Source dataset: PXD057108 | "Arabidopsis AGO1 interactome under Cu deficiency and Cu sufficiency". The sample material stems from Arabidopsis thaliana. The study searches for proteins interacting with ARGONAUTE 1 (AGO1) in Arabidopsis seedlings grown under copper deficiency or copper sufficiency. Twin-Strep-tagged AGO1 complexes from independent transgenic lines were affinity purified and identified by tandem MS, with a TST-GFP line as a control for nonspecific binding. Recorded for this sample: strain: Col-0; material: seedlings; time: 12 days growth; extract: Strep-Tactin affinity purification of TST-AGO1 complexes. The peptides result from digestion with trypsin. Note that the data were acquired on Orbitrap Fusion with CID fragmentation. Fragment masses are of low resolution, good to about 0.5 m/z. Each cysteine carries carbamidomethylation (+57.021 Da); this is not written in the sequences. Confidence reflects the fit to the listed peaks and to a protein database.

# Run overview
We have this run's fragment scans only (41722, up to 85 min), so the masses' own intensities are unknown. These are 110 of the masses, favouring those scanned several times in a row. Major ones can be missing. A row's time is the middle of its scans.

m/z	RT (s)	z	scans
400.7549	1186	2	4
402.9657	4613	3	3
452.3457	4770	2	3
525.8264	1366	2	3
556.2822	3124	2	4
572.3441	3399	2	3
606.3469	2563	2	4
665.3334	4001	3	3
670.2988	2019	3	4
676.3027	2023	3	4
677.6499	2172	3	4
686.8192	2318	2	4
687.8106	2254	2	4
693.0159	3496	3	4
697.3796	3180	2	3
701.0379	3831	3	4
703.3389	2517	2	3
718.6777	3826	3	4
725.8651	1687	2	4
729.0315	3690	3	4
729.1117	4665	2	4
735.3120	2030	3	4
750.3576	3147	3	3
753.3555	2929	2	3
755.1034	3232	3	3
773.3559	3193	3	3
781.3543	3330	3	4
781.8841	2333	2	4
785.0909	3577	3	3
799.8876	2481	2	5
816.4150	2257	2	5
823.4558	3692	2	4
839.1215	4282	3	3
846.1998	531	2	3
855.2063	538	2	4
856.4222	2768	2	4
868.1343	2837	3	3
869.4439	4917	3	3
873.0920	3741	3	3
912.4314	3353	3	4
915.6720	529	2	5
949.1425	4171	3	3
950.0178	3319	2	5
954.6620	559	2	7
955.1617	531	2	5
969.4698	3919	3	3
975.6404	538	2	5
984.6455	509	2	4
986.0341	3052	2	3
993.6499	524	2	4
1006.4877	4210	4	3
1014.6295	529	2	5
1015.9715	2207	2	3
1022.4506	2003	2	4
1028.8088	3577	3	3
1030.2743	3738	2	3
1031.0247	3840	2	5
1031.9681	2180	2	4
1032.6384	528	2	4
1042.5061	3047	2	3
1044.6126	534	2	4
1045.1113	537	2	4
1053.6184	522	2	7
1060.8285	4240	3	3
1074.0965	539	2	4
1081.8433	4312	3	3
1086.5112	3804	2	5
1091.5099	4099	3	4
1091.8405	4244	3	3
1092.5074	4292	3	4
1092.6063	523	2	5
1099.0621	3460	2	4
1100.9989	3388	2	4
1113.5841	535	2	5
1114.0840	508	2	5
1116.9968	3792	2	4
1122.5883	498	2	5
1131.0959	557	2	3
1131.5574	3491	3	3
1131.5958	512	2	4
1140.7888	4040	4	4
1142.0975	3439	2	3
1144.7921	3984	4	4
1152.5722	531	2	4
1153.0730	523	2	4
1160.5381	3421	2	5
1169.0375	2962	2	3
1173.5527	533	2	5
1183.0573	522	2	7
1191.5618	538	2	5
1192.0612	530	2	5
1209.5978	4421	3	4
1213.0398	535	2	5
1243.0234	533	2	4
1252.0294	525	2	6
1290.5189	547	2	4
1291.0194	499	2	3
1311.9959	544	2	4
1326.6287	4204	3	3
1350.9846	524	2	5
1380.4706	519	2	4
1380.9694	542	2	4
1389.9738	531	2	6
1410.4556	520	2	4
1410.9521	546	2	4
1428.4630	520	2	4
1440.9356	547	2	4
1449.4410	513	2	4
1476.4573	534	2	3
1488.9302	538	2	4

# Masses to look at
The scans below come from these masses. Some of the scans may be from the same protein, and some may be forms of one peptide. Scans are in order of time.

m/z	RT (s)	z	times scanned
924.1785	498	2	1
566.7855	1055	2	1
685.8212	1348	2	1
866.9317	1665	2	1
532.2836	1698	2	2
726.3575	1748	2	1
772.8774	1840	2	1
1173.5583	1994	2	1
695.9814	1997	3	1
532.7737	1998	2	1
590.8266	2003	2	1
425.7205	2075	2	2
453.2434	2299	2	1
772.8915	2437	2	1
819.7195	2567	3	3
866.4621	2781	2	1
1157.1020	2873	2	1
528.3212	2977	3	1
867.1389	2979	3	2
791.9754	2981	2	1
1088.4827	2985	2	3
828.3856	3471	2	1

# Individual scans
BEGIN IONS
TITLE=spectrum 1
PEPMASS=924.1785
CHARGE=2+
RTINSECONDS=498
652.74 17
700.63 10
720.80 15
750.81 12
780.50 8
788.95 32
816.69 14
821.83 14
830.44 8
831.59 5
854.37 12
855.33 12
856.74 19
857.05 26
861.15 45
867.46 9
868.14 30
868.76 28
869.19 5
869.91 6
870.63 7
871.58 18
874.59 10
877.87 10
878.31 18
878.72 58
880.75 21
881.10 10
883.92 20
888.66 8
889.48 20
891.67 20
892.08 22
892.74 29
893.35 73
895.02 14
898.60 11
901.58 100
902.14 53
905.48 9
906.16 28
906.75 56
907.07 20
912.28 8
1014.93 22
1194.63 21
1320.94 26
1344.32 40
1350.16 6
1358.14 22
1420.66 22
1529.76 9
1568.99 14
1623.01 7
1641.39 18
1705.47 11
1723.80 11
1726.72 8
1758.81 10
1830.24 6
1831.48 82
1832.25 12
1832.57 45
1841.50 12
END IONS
Call: no reliable match

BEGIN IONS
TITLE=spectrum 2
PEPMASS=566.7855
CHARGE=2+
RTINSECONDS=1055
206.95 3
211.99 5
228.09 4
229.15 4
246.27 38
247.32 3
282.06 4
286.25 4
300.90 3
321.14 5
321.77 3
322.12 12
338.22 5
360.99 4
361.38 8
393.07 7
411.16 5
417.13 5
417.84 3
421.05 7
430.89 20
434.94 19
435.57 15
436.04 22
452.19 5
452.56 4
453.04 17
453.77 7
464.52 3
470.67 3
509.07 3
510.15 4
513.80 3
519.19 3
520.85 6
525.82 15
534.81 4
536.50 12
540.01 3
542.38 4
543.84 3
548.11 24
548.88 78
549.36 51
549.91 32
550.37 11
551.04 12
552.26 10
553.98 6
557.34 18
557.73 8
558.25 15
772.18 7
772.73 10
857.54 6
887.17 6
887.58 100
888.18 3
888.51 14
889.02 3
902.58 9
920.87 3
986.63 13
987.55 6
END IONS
Call: AIDRGSGDDVK, probability 95%
Protein: Polyadenylate-binding protein RBP47B (RBP47B, Q0WW84)
Marked peaks:
246.27  y2
361.38  y3
887.58  b9
986.63  b10
987.55  b10 isotope

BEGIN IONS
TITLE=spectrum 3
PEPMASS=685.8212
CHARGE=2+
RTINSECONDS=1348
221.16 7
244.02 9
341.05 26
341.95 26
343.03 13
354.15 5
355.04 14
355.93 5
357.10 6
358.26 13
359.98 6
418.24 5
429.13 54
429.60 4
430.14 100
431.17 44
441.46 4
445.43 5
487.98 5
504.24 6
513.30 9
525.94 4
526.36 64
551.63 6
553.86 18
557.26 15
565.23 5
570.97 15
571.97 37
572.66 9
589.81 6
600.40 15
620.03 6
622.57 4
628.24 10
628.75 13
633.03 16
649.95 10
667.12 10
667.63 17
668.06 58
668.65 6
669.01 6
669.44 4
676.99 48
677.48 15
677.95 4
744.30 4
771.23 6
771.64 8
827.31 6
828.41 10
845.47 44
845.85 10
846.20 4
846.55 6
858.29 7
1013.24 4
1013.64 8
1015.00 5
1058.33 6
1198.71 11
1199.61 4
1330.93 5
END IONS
Call: QQQQSSGTPAGQGP, probability 99%
Protein: Flowering time control protein FPA (FPA, Q8LPQ9)
Marked peaks:
358.26  y4
429.13  y5
513.30  b4
526.36  y6
600.40  b5
676.99  prec-18^2
744.30  b7
771.64  y9
828.41  b8-17
845.47  b8
1013.64  b10
1198.71  b12
1199.61  b12 isotope

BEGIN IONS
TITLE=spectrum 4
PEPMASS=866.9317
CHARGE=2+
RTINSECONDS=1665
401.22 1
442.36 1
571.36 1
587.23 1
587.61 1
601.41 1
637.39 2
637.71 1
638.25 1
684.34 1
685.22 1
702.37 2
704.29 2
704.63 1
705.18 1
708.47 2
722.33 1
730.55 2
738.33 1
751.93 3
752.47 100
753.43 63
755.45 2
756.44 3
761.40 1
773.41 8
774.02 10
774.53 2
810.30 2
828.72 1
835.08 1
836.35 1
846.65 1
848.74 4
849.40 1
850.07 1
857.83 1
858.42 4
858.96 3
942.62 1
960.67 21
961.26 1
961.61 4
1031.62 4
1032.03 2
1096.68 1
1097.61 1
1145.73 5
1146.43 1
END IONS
Call: ADSVSKNAPPEFQNTK, probability 90%
Protein: Oxygen-evolving enhancer protein 1-1, chloroplastic (PSBO1, P23321)
Marked peaks:
756.44  b8-17
773.41  b8
774.02  y14^2
960.67  y8
1031.62  y9
1145.73  y10

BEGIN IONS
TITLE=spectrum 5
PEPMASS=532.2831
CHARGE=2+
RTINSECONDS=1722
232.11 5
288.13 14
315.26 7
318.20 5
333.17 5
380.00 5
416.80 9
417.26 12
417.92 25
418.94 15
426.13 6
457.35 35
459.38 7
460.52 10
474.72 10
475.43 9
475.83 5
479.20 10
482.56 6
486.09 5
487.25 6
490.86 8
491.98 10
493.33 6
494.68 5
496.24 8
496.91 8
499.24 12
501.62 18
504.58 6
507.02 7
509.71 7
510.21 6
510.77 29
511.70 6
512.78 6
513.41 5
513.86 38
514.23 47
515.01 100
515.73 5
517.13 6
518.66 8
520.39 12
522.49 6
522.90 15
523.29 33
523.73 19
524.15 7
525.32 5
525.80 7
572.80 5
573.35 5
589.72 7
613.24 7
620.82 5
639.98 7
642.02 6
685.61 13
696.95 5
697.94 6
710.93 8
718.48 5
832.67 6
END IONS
Call: GSSFLDPKGR, probability 98%
Protein: Oxygen-evolving enhancer protein 1-1, chloroplastic (PSBO1, P23321) (or a close relative)
Marked peaks:
416.80  y7^2 or b8^2
457.35  y4
460.52  y8^2
523.29  prec-18^2
685.61  y6

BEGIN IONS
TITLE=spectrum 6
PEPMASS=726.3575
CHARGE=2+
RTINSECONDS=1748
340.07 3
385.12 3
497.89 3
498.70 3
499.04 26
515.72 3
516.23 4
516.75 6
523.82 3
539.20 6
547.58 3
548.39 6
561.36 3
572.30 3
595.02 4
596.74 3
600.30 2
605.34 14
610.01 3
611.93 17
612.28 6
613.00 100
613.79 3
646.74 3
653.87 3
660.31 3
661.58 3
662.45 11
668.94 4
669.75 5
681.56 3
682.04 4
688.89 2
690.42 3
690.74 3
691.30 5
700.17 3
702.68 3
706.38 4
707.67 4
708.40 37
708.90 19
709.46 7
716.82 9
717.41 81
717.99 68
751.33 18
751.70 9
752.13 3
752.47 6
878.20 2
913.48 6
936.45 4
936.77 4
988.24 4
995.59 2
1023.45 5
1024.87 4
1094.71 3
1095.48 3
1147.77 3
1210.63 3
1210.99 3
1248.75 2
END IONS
Call: Q(deam)LDASGKPDSFTGK, probability 60%; or something else, probability 40%
Protein: Oxygen-evolving enhancer protein 1-1, chloroplastic (PSBO1, P23321), if the peptide is right
Marked peaks:
340.07  b3-18
499.04  b5-17
516.23  b5
539.20  y5
605.34  y12^2
717.41  prec-18^2
751.33  y7
913.48  b9
936.45  y9
1023.45  y10

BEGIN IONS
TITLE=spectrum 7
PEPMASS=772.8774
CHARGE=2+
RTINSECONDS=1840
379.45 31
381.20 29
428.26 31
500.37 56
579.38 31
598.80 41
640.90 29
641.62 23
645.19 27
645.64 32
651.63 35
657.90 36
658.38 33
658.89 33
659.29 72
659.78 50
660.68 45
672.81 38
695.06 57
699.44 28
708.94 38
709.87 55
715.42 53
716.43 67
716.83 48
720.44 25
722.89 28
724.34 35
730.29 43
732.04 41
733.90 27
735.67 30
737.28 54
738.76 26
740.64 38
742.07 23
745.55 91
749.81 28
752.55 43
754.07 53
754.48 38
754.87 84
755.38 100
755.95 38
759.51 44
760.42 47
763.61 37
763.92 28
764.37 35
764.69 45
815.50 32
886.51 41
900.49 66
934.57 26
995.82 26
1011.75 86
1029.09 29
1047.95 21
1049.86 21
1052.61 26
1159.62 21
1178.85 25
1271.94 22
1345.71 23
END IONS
Call: ICDKQGIAYEYGK, probability 99%
Protein: Trifunctional UDP-glucose 4,6-dehydratase/UDP-4-keto-6-deoxy-D-glucose 3,5-epimerase/UDP-4-keto-L-rhamnose-reductase RHM1 (RHM1, Q9SYM5)
Marked peaks:
645.19  b5
659.29  y5
716.43  y12^2
730.29  y6
763.61  prec-18^2
815.50  b7
886.51  b8
900.49  y8

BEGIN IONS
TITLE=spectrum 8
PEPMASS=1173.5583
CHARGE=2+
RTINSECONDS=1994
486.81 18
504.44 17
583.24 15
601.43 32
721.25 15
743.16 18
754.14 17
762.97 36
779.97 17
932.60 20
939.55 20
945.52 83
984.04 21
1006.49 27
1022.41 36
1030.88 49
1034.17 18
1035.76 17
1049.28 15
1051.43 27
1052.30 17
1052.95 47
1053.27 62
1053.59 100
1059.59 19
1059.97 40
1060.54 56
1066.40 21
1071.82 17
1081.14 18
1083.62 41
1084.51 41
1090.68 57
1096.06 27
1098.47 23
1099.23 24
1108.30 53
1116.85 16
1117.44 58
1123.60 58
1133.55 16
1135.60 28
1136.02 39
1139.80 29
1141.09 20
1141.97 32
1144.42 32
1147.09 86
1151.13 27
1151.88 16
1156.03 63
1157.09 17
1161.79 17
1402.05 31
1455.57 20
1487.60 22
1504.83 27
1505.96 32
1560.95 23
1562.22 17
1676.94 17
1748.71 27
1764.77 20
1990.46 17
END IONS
Call: LQPMISGDGQGTTDGEVDKNQR, probability 90%
Protein: Flowering time control protein FPA (FPA, Q8LPQ9)
Marked peaks:
583.24  b5
945.52  y8
1022.41  b20^2
1053.27  y20^2
1060.54  y9
1066.40  b11-18
1084.51  b11
1117.44  y21^2
1161.79  y10
1504.83  y14
1505.96  y14 isotope
1676.94  y16

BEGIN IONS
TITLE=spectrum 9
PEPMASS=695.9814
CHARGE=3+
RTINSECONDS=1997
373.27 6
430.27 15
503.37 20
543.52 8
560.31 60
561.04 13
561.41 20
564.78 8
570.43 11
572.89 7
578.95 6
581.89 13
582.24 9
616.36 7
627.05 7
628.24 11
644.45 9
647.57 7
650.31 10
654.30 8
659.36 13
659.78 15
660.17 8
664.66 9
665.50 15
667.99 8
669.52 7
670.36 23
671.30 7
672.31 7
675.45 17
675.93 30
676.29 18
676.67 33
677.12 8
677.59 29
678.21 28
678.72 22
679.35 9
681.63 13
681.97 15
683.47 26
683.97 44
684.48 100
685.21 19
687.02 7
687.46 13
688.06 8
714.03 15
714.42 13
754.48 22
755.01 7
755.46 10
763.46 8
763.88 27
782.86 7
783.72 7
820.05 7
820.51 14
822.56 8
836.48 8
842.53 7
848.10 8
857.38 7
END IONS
Call: unidentified

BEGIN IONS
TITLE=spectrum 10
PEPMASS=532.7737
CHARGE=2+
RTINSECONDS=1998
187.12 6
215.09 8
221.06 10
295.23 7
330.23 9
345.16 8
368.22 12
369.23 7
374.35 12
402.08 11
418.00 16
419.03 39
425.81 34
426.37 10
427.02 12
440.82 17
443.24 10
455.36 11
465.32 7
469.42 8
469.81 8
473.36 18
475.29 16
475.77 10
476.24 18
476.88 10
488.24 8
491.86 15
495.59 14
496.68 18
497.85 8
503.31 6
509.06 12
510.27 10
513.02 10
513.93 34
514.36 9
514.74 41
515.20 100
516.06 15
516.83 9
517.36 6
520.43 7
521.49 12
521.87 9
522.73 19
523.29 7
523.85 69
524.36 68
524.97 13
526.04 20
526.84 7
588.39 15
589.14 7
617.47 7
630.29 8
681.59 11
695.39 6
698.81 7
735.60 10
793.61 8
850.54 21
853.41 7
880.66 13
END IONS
Call: DVDFDKVAR, probability 99%
Protein: ATP-dependent zinc metalloprotease FTSH 1, chloroplastic (FTSH1, Q39102)
Marked peaks:
187.12  a2
215.09  b2
330.23  b3
345.16  y3
368.22  y6^2
425.81  y7^2
473.36  y4
475.29  y8^2
523.85  prec-18^2
588.39  y5
735.60  y6
850.54  y7

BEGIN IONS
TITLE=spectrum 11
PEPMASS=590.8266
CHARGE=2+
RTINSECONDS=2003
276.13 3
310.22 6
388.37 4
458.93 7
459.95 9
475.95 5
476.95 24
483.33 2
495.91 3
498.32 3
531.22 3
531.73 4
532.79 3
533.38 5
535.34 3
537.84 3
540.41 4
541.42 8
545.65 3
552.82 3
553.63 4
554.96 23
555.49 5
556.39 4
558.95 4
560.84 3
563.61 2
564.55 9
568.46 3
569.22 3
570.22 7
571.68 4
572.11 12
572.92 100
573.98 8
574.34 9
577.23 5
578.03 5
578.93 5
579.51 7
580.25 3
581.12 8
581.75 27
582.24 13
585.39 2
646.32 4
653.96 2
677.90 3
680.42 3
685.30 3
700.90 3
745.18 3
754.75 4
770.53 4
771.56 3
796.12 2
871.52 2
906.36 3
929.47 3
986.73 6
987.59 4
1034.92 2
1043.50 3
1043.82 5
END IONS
Call: HGDTGLVIVGGR, probability 90%
Protein: hypothetical protein (AT9943_LOCUS13300, A0A7G2ESW9)
Marked peaks:
310.22  b3
388.37  y4
581.12  b6
581.75  prec-18^2
680.42  b7
770.53  y8
986.73  y10
987.59  y10 isotope
1043.82  y11

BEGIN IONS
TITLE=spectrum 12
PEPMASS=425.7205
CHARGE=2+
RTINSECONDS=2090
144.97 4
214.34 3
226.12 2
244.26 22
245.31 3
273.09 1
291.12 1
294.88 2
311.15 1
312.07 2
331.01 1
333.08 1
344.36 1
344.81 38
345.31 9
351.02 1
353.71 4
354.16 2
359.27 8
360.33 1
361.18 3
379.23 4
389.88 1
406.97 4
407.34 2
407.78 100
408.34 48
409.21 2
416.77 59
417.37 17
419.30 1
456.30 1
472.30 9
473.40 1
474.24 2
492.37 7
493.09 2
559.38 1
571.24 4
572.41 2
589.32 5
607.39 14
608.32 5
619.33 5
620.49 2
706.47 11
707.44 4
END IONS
Relative to scan 5, this peptide measures about 213.13 Da lighter. Moved by the same mass, divided by the ion's charge: scan 5's y4 to 244.26 (y2 here), y6 to 472.30 (y4 here), y8^2 to 353.71 (y6^2 here).
Call: GSSFLDPK, probability 99%
Protein: Oxygen-evolving enhancer protein 1-1, chloroplastic (PSBO1, P23321) (or a close relative)
Marked peaks:
244.26  y2
344.81  y6-18^2
353.71  y6^2
359.27  y3
360.33  y3 isotope
361.18  b4-18
379.23  b4
416.77  prec-18^2
472.30  y4
473.40  y4 isotope
492.37  b5
589.32  b6-18
607.39  b6
608.32  b6 isotope
619.33  y5
620.49  y5 isotope
706.47  y6
707.44  y6 isotope

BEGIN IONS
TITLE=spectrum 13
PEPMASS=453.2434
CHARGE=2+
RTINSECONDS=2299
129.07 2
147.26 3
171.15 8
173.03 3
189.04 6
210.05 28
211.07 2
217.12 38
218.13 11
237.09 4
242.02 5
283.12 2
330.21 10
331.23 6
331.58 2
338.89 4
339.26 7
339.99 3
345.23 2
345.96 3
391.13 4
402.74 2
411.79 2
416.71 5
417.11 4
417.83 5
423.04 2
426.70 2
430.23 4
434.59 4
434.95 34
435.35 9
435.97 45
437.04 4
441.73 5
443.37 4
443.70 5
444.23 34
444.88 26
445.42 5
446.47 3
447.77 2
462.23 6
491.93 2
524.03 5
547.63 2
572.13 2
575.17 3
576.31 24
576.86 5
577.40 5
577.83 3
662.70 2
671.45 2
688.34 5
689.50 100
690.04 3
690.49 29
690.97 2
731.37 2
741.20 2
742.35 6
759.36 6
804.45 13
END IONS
Call: TDLNMLAK, probability 99%
Protein: Flowering time control protein FPA (FPA, Q8LPQ9)
Marked peaks:
129.07  y1-18
147.26  y1
189.04  a2
217.12  b2
218.13  y2
330.21  b3
331.23  y3
462.23  y4
575.17  b5
576.31  y5
688.34  b6
689.50  y6
731.37  a7
742.35  b7-17
759.36  b7
804.45  y7

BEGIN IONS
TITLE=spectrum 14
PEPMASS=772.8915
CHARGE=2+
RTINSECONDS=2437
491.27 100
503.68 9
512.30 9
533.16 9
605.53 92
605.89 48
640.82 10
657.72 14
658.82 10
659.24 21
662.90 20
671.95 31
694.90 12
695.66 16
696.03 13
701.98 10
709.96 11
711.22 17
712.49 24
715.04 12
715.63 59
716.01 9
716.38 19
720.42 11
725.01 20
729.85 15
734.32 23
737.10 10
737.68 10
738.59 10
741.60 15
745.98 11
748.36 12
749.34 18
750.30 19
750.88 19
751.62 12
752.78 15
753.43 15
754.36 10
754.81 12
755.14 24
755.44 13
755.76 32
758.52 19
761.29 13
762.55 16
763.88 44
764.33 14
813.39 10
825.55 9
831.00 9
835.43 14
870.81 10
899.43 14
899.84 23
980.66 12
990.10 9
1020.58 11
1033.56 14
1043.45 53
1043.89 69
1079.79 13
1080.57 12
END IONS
Call: YGDIDRITVYSSR, probability 99%
Protein: Flowering time control protein FPA (FPA, Q8LPQ9)
Marked peaks:
491.27  y8^2
512.30  y4
605.53  y10^2
712.49  y6
720.42  b6
763.88  prec-18^2
825.55  y7
1033.56  b9

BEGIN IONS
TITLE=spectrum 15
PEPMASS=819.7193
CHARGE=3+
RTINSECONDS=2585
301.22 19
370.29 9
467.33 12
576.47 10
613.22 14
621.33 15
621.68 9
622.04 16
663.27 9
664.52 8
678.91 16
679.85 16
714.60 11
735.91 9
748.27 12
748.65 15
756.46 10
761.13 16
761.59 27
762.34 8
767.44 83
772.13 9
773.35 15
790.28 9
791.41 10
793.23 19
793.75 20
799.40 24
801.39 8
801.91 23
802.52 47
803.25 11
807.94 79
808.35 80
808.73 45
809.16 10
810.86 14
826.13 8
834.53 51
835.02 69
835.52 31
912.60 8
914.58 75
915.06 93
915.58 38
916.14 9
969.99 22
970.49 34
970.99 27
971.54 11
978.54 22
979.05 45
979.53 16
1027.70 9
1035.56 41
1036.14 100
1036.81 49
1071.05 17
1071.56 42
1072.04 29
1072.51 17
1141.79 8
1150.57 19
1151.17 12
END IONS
Call: GTGTANQCPTIDGGSETFSFKPGK, probability 90%
Protein: Oxygen-evolving enhancer protein 1-1, chloroplastic (PSBO1, P23321)
Marked peaks:
301.22  y3
576.47  y5
621.33  y12^2
663.27  y6
678.91  y13^2
714.60  y20^3
748.27  y21^3
767.44  y22^3
790.28  b8
834.53  y16^2
914.58  y17^2
978.54  y18^2
1035.56  y19^2
1071.05  y20^2

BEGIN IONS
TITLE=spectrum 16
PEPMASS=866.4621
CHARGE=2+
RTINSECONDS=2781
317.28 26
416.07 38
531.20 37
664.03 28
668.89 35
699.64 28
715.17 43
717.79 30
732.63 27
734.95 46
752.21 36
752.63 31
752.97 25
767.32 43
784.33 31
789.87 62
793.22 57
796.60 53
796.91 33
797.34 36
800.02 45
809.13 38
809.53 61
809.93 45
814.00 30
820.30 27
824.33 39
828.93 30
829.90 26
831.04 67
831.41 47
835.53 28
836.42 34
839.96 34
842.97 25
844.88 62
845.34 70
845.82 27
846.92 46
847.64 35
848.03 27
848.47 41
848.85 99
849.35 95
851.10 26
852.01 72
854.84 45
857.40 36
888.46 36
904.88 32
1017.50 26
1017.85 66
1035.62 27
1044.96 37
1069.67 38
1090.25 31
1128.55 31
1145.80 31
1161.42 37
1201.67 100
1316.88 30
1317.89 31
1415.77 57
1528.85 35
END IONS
Call: KSAEDAIESLNGTVIGK, probability 99%
Protein: Polyadenylate-binding protein RBP47B (RBP47B, Q0WW84)
Marked peaks:
317.28  y3
416.07  b4 or y4
531.20  b5
715.17  b7
857.40  prec-18^2
888.46  y9
1017.50  y10
1201.67  y12
1316.88  y13
1317.89  y13 isotope
1415.77  b14
1528.85  b15

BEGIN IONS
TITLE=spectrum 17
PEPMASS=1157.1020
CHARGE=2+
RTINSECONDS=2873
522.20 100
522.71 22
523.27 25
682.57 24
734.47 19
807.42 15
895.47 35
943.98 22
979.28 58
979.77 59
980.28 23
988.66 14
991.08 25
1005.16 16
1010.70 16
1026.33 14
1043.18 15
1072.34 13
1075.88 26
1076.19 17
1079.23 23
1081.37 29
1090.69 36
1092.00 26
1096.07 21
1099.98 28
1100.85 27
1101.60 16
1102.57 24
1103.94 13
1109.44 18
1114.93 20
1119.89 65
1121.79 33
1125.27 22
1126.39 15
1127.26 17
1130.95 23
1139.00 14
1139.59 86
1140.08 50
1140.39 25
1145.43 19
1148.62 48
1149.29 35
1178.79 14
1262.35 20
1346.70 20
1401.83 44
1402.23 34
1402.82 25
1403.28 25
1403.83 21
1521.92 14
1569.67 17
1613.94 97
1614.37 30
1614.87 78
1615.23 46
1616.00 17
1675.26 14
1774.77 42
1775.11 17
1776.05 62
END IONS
Call: QLDASGKPDSFTGKFLVPSYR, probability 90%
Protein: Oxygen-evolving enhancer protein 1-1, chloroplastic (PSBO1, P23321)
Marked peaks:
522.20  y4
682.57  b7-18
734.47  y6
807.42  y14^2
895.47  b9-17
979.28  y18^2
988.66  b19^2
1401.83  y12
1613.94  y14
1775.11  b17-17

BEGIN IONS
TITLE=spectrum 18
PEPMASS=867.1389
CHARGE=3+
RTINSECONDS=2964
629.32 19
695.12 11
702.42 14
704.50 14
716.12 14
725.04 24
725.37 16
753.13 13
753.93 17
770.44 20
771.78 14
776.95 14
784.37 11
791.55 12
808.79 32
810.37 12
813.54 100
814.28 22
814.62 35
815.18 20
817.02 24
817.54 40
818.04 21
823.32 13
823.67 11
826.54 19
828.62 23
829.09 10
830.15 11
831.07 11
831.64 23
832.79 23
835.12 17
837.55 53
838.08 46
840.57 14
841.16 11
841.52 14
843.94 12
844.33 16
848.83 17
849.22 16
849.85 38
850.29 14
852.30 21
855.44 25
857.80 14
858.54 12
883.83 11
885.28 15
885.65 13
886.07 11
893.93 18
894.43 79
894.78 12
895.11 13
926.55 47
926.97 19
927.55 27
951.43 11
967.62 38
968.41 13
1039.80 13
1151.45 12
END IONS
Call: RPSANGTGILPSPTGPGILPSPAQGTR, probability 45%; or RPSANGTGLLPSPTGPGILPSPAQGTR, probability 45%
Protein: Flowering time control protein FPA (FPA, Q8LPQ9)
Marked peaks, taking the likeliest candidate:
629.32  y6
725.04  y15^2
813.54  y8
817.02  y17^2
837.55  b18^2
894.43  b19^2
926.55  y9
967.62  b10

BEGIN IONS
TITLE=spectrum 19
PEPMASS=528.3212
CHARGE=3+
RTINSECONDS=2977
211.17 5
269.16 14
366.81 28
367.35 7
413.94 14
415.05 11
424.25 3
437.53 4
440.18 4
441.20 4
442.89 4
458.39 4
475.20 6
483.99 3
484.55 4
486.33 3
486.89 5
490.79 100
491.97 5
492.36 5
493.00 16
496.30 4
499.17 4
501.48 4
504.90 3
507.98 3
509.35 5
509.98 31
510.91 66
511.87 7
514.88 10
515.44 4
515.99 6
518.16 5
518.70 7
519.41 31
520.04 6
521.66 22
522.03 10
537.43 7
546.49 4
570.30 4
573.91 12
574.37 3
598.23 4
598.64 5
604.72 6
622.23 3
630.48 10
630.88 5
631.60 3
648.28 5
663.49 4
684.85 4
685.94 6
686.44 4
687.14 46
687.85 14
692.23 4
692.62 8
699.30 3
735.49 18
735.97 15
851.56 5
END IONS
Call: LPLITVVDTKDQLK, probability 99%
Protein: Transducin/WD40 repeat-like superfamily protein (TWD40-1, F4J0P2)
Marked peaks:
211.17  b2
366.81  y6^2
424.25  y7^2
490.79  y13^3
573.91  y10^2
630.48  y11^2
687.14  y12^2
735.49  y13^2
851.56  b8

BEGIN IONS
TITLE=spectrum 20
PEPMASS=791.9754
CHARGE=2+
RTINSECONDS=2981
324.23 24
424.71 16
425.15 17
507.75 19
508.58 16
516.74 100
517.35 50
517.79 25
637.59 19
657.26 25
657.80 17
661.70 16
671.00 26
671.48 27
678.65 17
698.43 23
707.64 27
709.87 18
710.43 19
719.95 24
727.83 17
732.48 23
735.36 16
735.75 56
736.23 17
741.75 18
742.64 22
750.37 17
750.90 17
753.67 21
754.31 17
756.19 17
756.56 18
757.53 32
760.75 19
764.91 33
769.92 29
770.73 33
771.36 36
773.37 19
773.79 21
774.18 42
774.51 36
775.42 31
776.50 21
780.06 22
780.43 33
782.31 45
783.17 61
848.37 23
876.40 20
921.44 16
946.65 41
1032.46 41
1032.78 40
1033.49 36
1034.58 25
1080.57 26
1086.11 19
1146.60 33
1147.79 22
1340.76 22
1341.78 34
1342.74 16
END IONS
Call: LPLITVVDTKDQLK, probability 90%
Protein: Transducin/WD40 repeat-like superfamily protein (TWD40-1, F4J0P2)
Marked peaks:
324.23  b3
637.59  b6
732.48  y6
735.75  y13^2
783.17  prec-18^2
946.65  y8
1080.57  b10
1146.60  y10
1147.79  y10 isotope

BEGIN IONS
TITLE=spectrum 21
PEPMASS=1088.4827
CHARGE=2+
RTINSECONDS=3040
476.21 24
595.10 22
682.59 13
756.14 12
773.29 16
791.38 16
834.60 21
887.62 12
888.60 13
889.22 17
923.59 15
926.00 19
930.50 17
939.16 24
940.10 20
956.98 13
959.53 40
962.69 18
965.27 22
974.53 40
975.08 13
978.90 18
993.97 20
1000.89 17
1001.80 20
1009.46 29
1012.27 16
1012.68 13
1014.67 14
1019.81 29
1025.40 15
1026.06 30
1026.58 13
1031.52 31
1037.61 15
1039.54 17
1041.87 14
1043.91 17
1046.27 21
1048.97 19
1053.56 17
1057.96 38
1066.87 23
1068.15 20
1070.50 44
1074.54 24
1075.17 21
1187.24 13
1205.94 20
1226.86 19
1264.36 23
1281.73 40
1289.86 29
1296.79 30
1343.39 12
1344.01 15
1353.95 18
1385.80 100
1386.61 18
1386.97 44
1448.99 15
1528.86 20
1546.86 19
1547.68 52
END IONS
Call: GTGTAN(deam)QCPTIDGGSETFSFK, probability 40%; or GTGTANQ(deam)CPTIDGGSETFSFK, probability 25%; or something else, probability 35%
Protein: Oxygen-evolving enhancer protein 1-1, chloroplastic (PSBO1, P23321) (or a close relative), if the peptide is right
Marked peaks, taking the likeliest candidate:
773.29  b8-18
791.38  b8
888.60  b9
930.50  y17^2
959.53  y9
1009.46  y19^2
1074.54  y10
1385.80  y13
1386.61  y13 isotope
1547.68  b16

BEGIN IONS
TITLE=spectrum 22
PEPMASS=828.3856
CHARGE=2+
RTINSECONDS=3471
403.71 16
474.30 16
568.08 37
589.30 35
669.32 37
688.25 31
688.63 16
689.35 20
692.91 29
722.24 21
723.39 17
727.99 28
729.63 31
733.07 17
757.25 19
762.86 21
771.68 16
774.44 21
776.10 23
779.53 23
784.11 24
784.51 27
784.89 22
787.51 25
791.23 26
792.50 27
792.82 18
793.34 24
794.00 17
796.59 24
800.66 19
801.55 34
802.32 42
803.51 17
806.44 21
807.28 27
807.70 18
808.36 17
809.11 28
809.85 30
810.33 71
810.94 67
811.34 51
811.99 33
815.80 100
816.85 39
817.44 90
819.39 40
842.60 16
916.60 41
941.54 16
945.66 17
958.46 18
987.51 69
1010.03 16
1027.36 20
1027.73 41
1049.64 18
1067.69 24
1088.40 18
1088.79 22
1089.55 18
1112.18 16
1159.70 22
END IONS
Call: DYSMATADIVDAEVR, probability 99%
Protein: ATP-dependent zinc metalloprotease FTSH 1, chloroplastic (FTSH1, Q39102)
Marked peaks:
474.30  y4
568.08  b5
589.30  y5
669.32  b6
688.25  y6
722.24  b7-18
801.55  y7
819.39  prec-18^2
916.60  y8
987.51  y9
1088.40  y10
1159.70  y11

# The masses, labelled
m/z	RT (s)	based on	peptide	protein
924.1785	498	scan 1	unknown	-
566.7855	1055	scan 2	AIDRGSGDDVK	RBP47B
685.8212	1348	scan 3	QQQQSSGTPAGQGP	FPA
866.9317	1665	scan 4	ADSVSKNAPPEFQNTK	PSBO1
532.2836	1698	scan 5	GSSFLDPKGR	PSBO1 (or a close relative)
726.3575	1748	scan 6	Q(deam)LDASGKPDSFTGK (uncertain)	PSBO1, if the peptide is right
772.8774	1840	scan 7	ICDKQGIAYEYGK	RHM1
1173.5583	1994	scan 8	LQPMISGDGQGTTDGEVDKNQR	FPA
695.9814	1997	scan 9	unknown	-
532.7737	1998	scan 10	DVDFDKVAR	FTSH1
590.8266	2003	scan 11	HGDTGLVIVGGR	hypothetical protein (A0A7G2ESW9)
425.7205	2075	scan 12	GSSFLDPK	PSBO1 (or a close relative)
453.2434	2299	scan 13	TDLNMLAK	FPA
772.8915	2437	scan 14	YGDIDRITVYSSR	FPA
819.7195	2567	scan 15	GTGTANQCPTIDGGSETFSFKPGK	PSBO1
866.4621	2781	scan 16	KSAEDAIESLNGTVIGK	RBP47B
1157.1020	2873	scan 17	QLDASGKPDSFTGKFLVPSYR	PSBO1
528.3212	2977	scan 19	LPLITVVDTKDQLK	TWD40-1
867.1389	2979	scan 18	RPSANGTGILPSPTGPGILPSPAQGTR (I or L uncertain)	FPA
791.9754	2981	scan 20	LPLITVVDTKDQLK	TWD40-1
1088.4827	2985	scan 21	GTGTAN(deam)QCPTIDGGSETFSFK (only a guess)	PSBO1 (or a close relative), if the peptide is right
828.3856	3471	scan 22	DYSMATADIVDAEVR	FTSH1

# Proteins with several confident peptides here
- Scans 2 and 16: 2 peptides of Polyadenylate-binding protein RBP47B (RBP47B, Q0WW84). These scans cover residues 98-108 and 367-383 of its 435 residues.
- Scans 3, 8, 13, 14 and 18: 5 peptides of Flowering time control protein FPA (FPA, Q8LPQ9). These scans cover residues 41-53, 351-377, 478-485, 848-869 and 888-901 of its 901 residues.
- Scans 4, 5, 12, 15 and 17: 5 peptides of Oxygen-evolving enhancer protein 1-1, chloroplastic (PSBO1, P23321). These scans cover residues 107-130, 147-162 and 217-247 of its 332 residues. 2 of the peptides could also come from a close relative. Scans 6 and 21 may belong here too.
- Scans 10 and 22: 2 peptides of ATP-dependent zinc metalloprotease FTSH 1, chloroplastic (FTSH1, Q39102). These scans cover residues 453-461 and 649-663 of its 716 residues.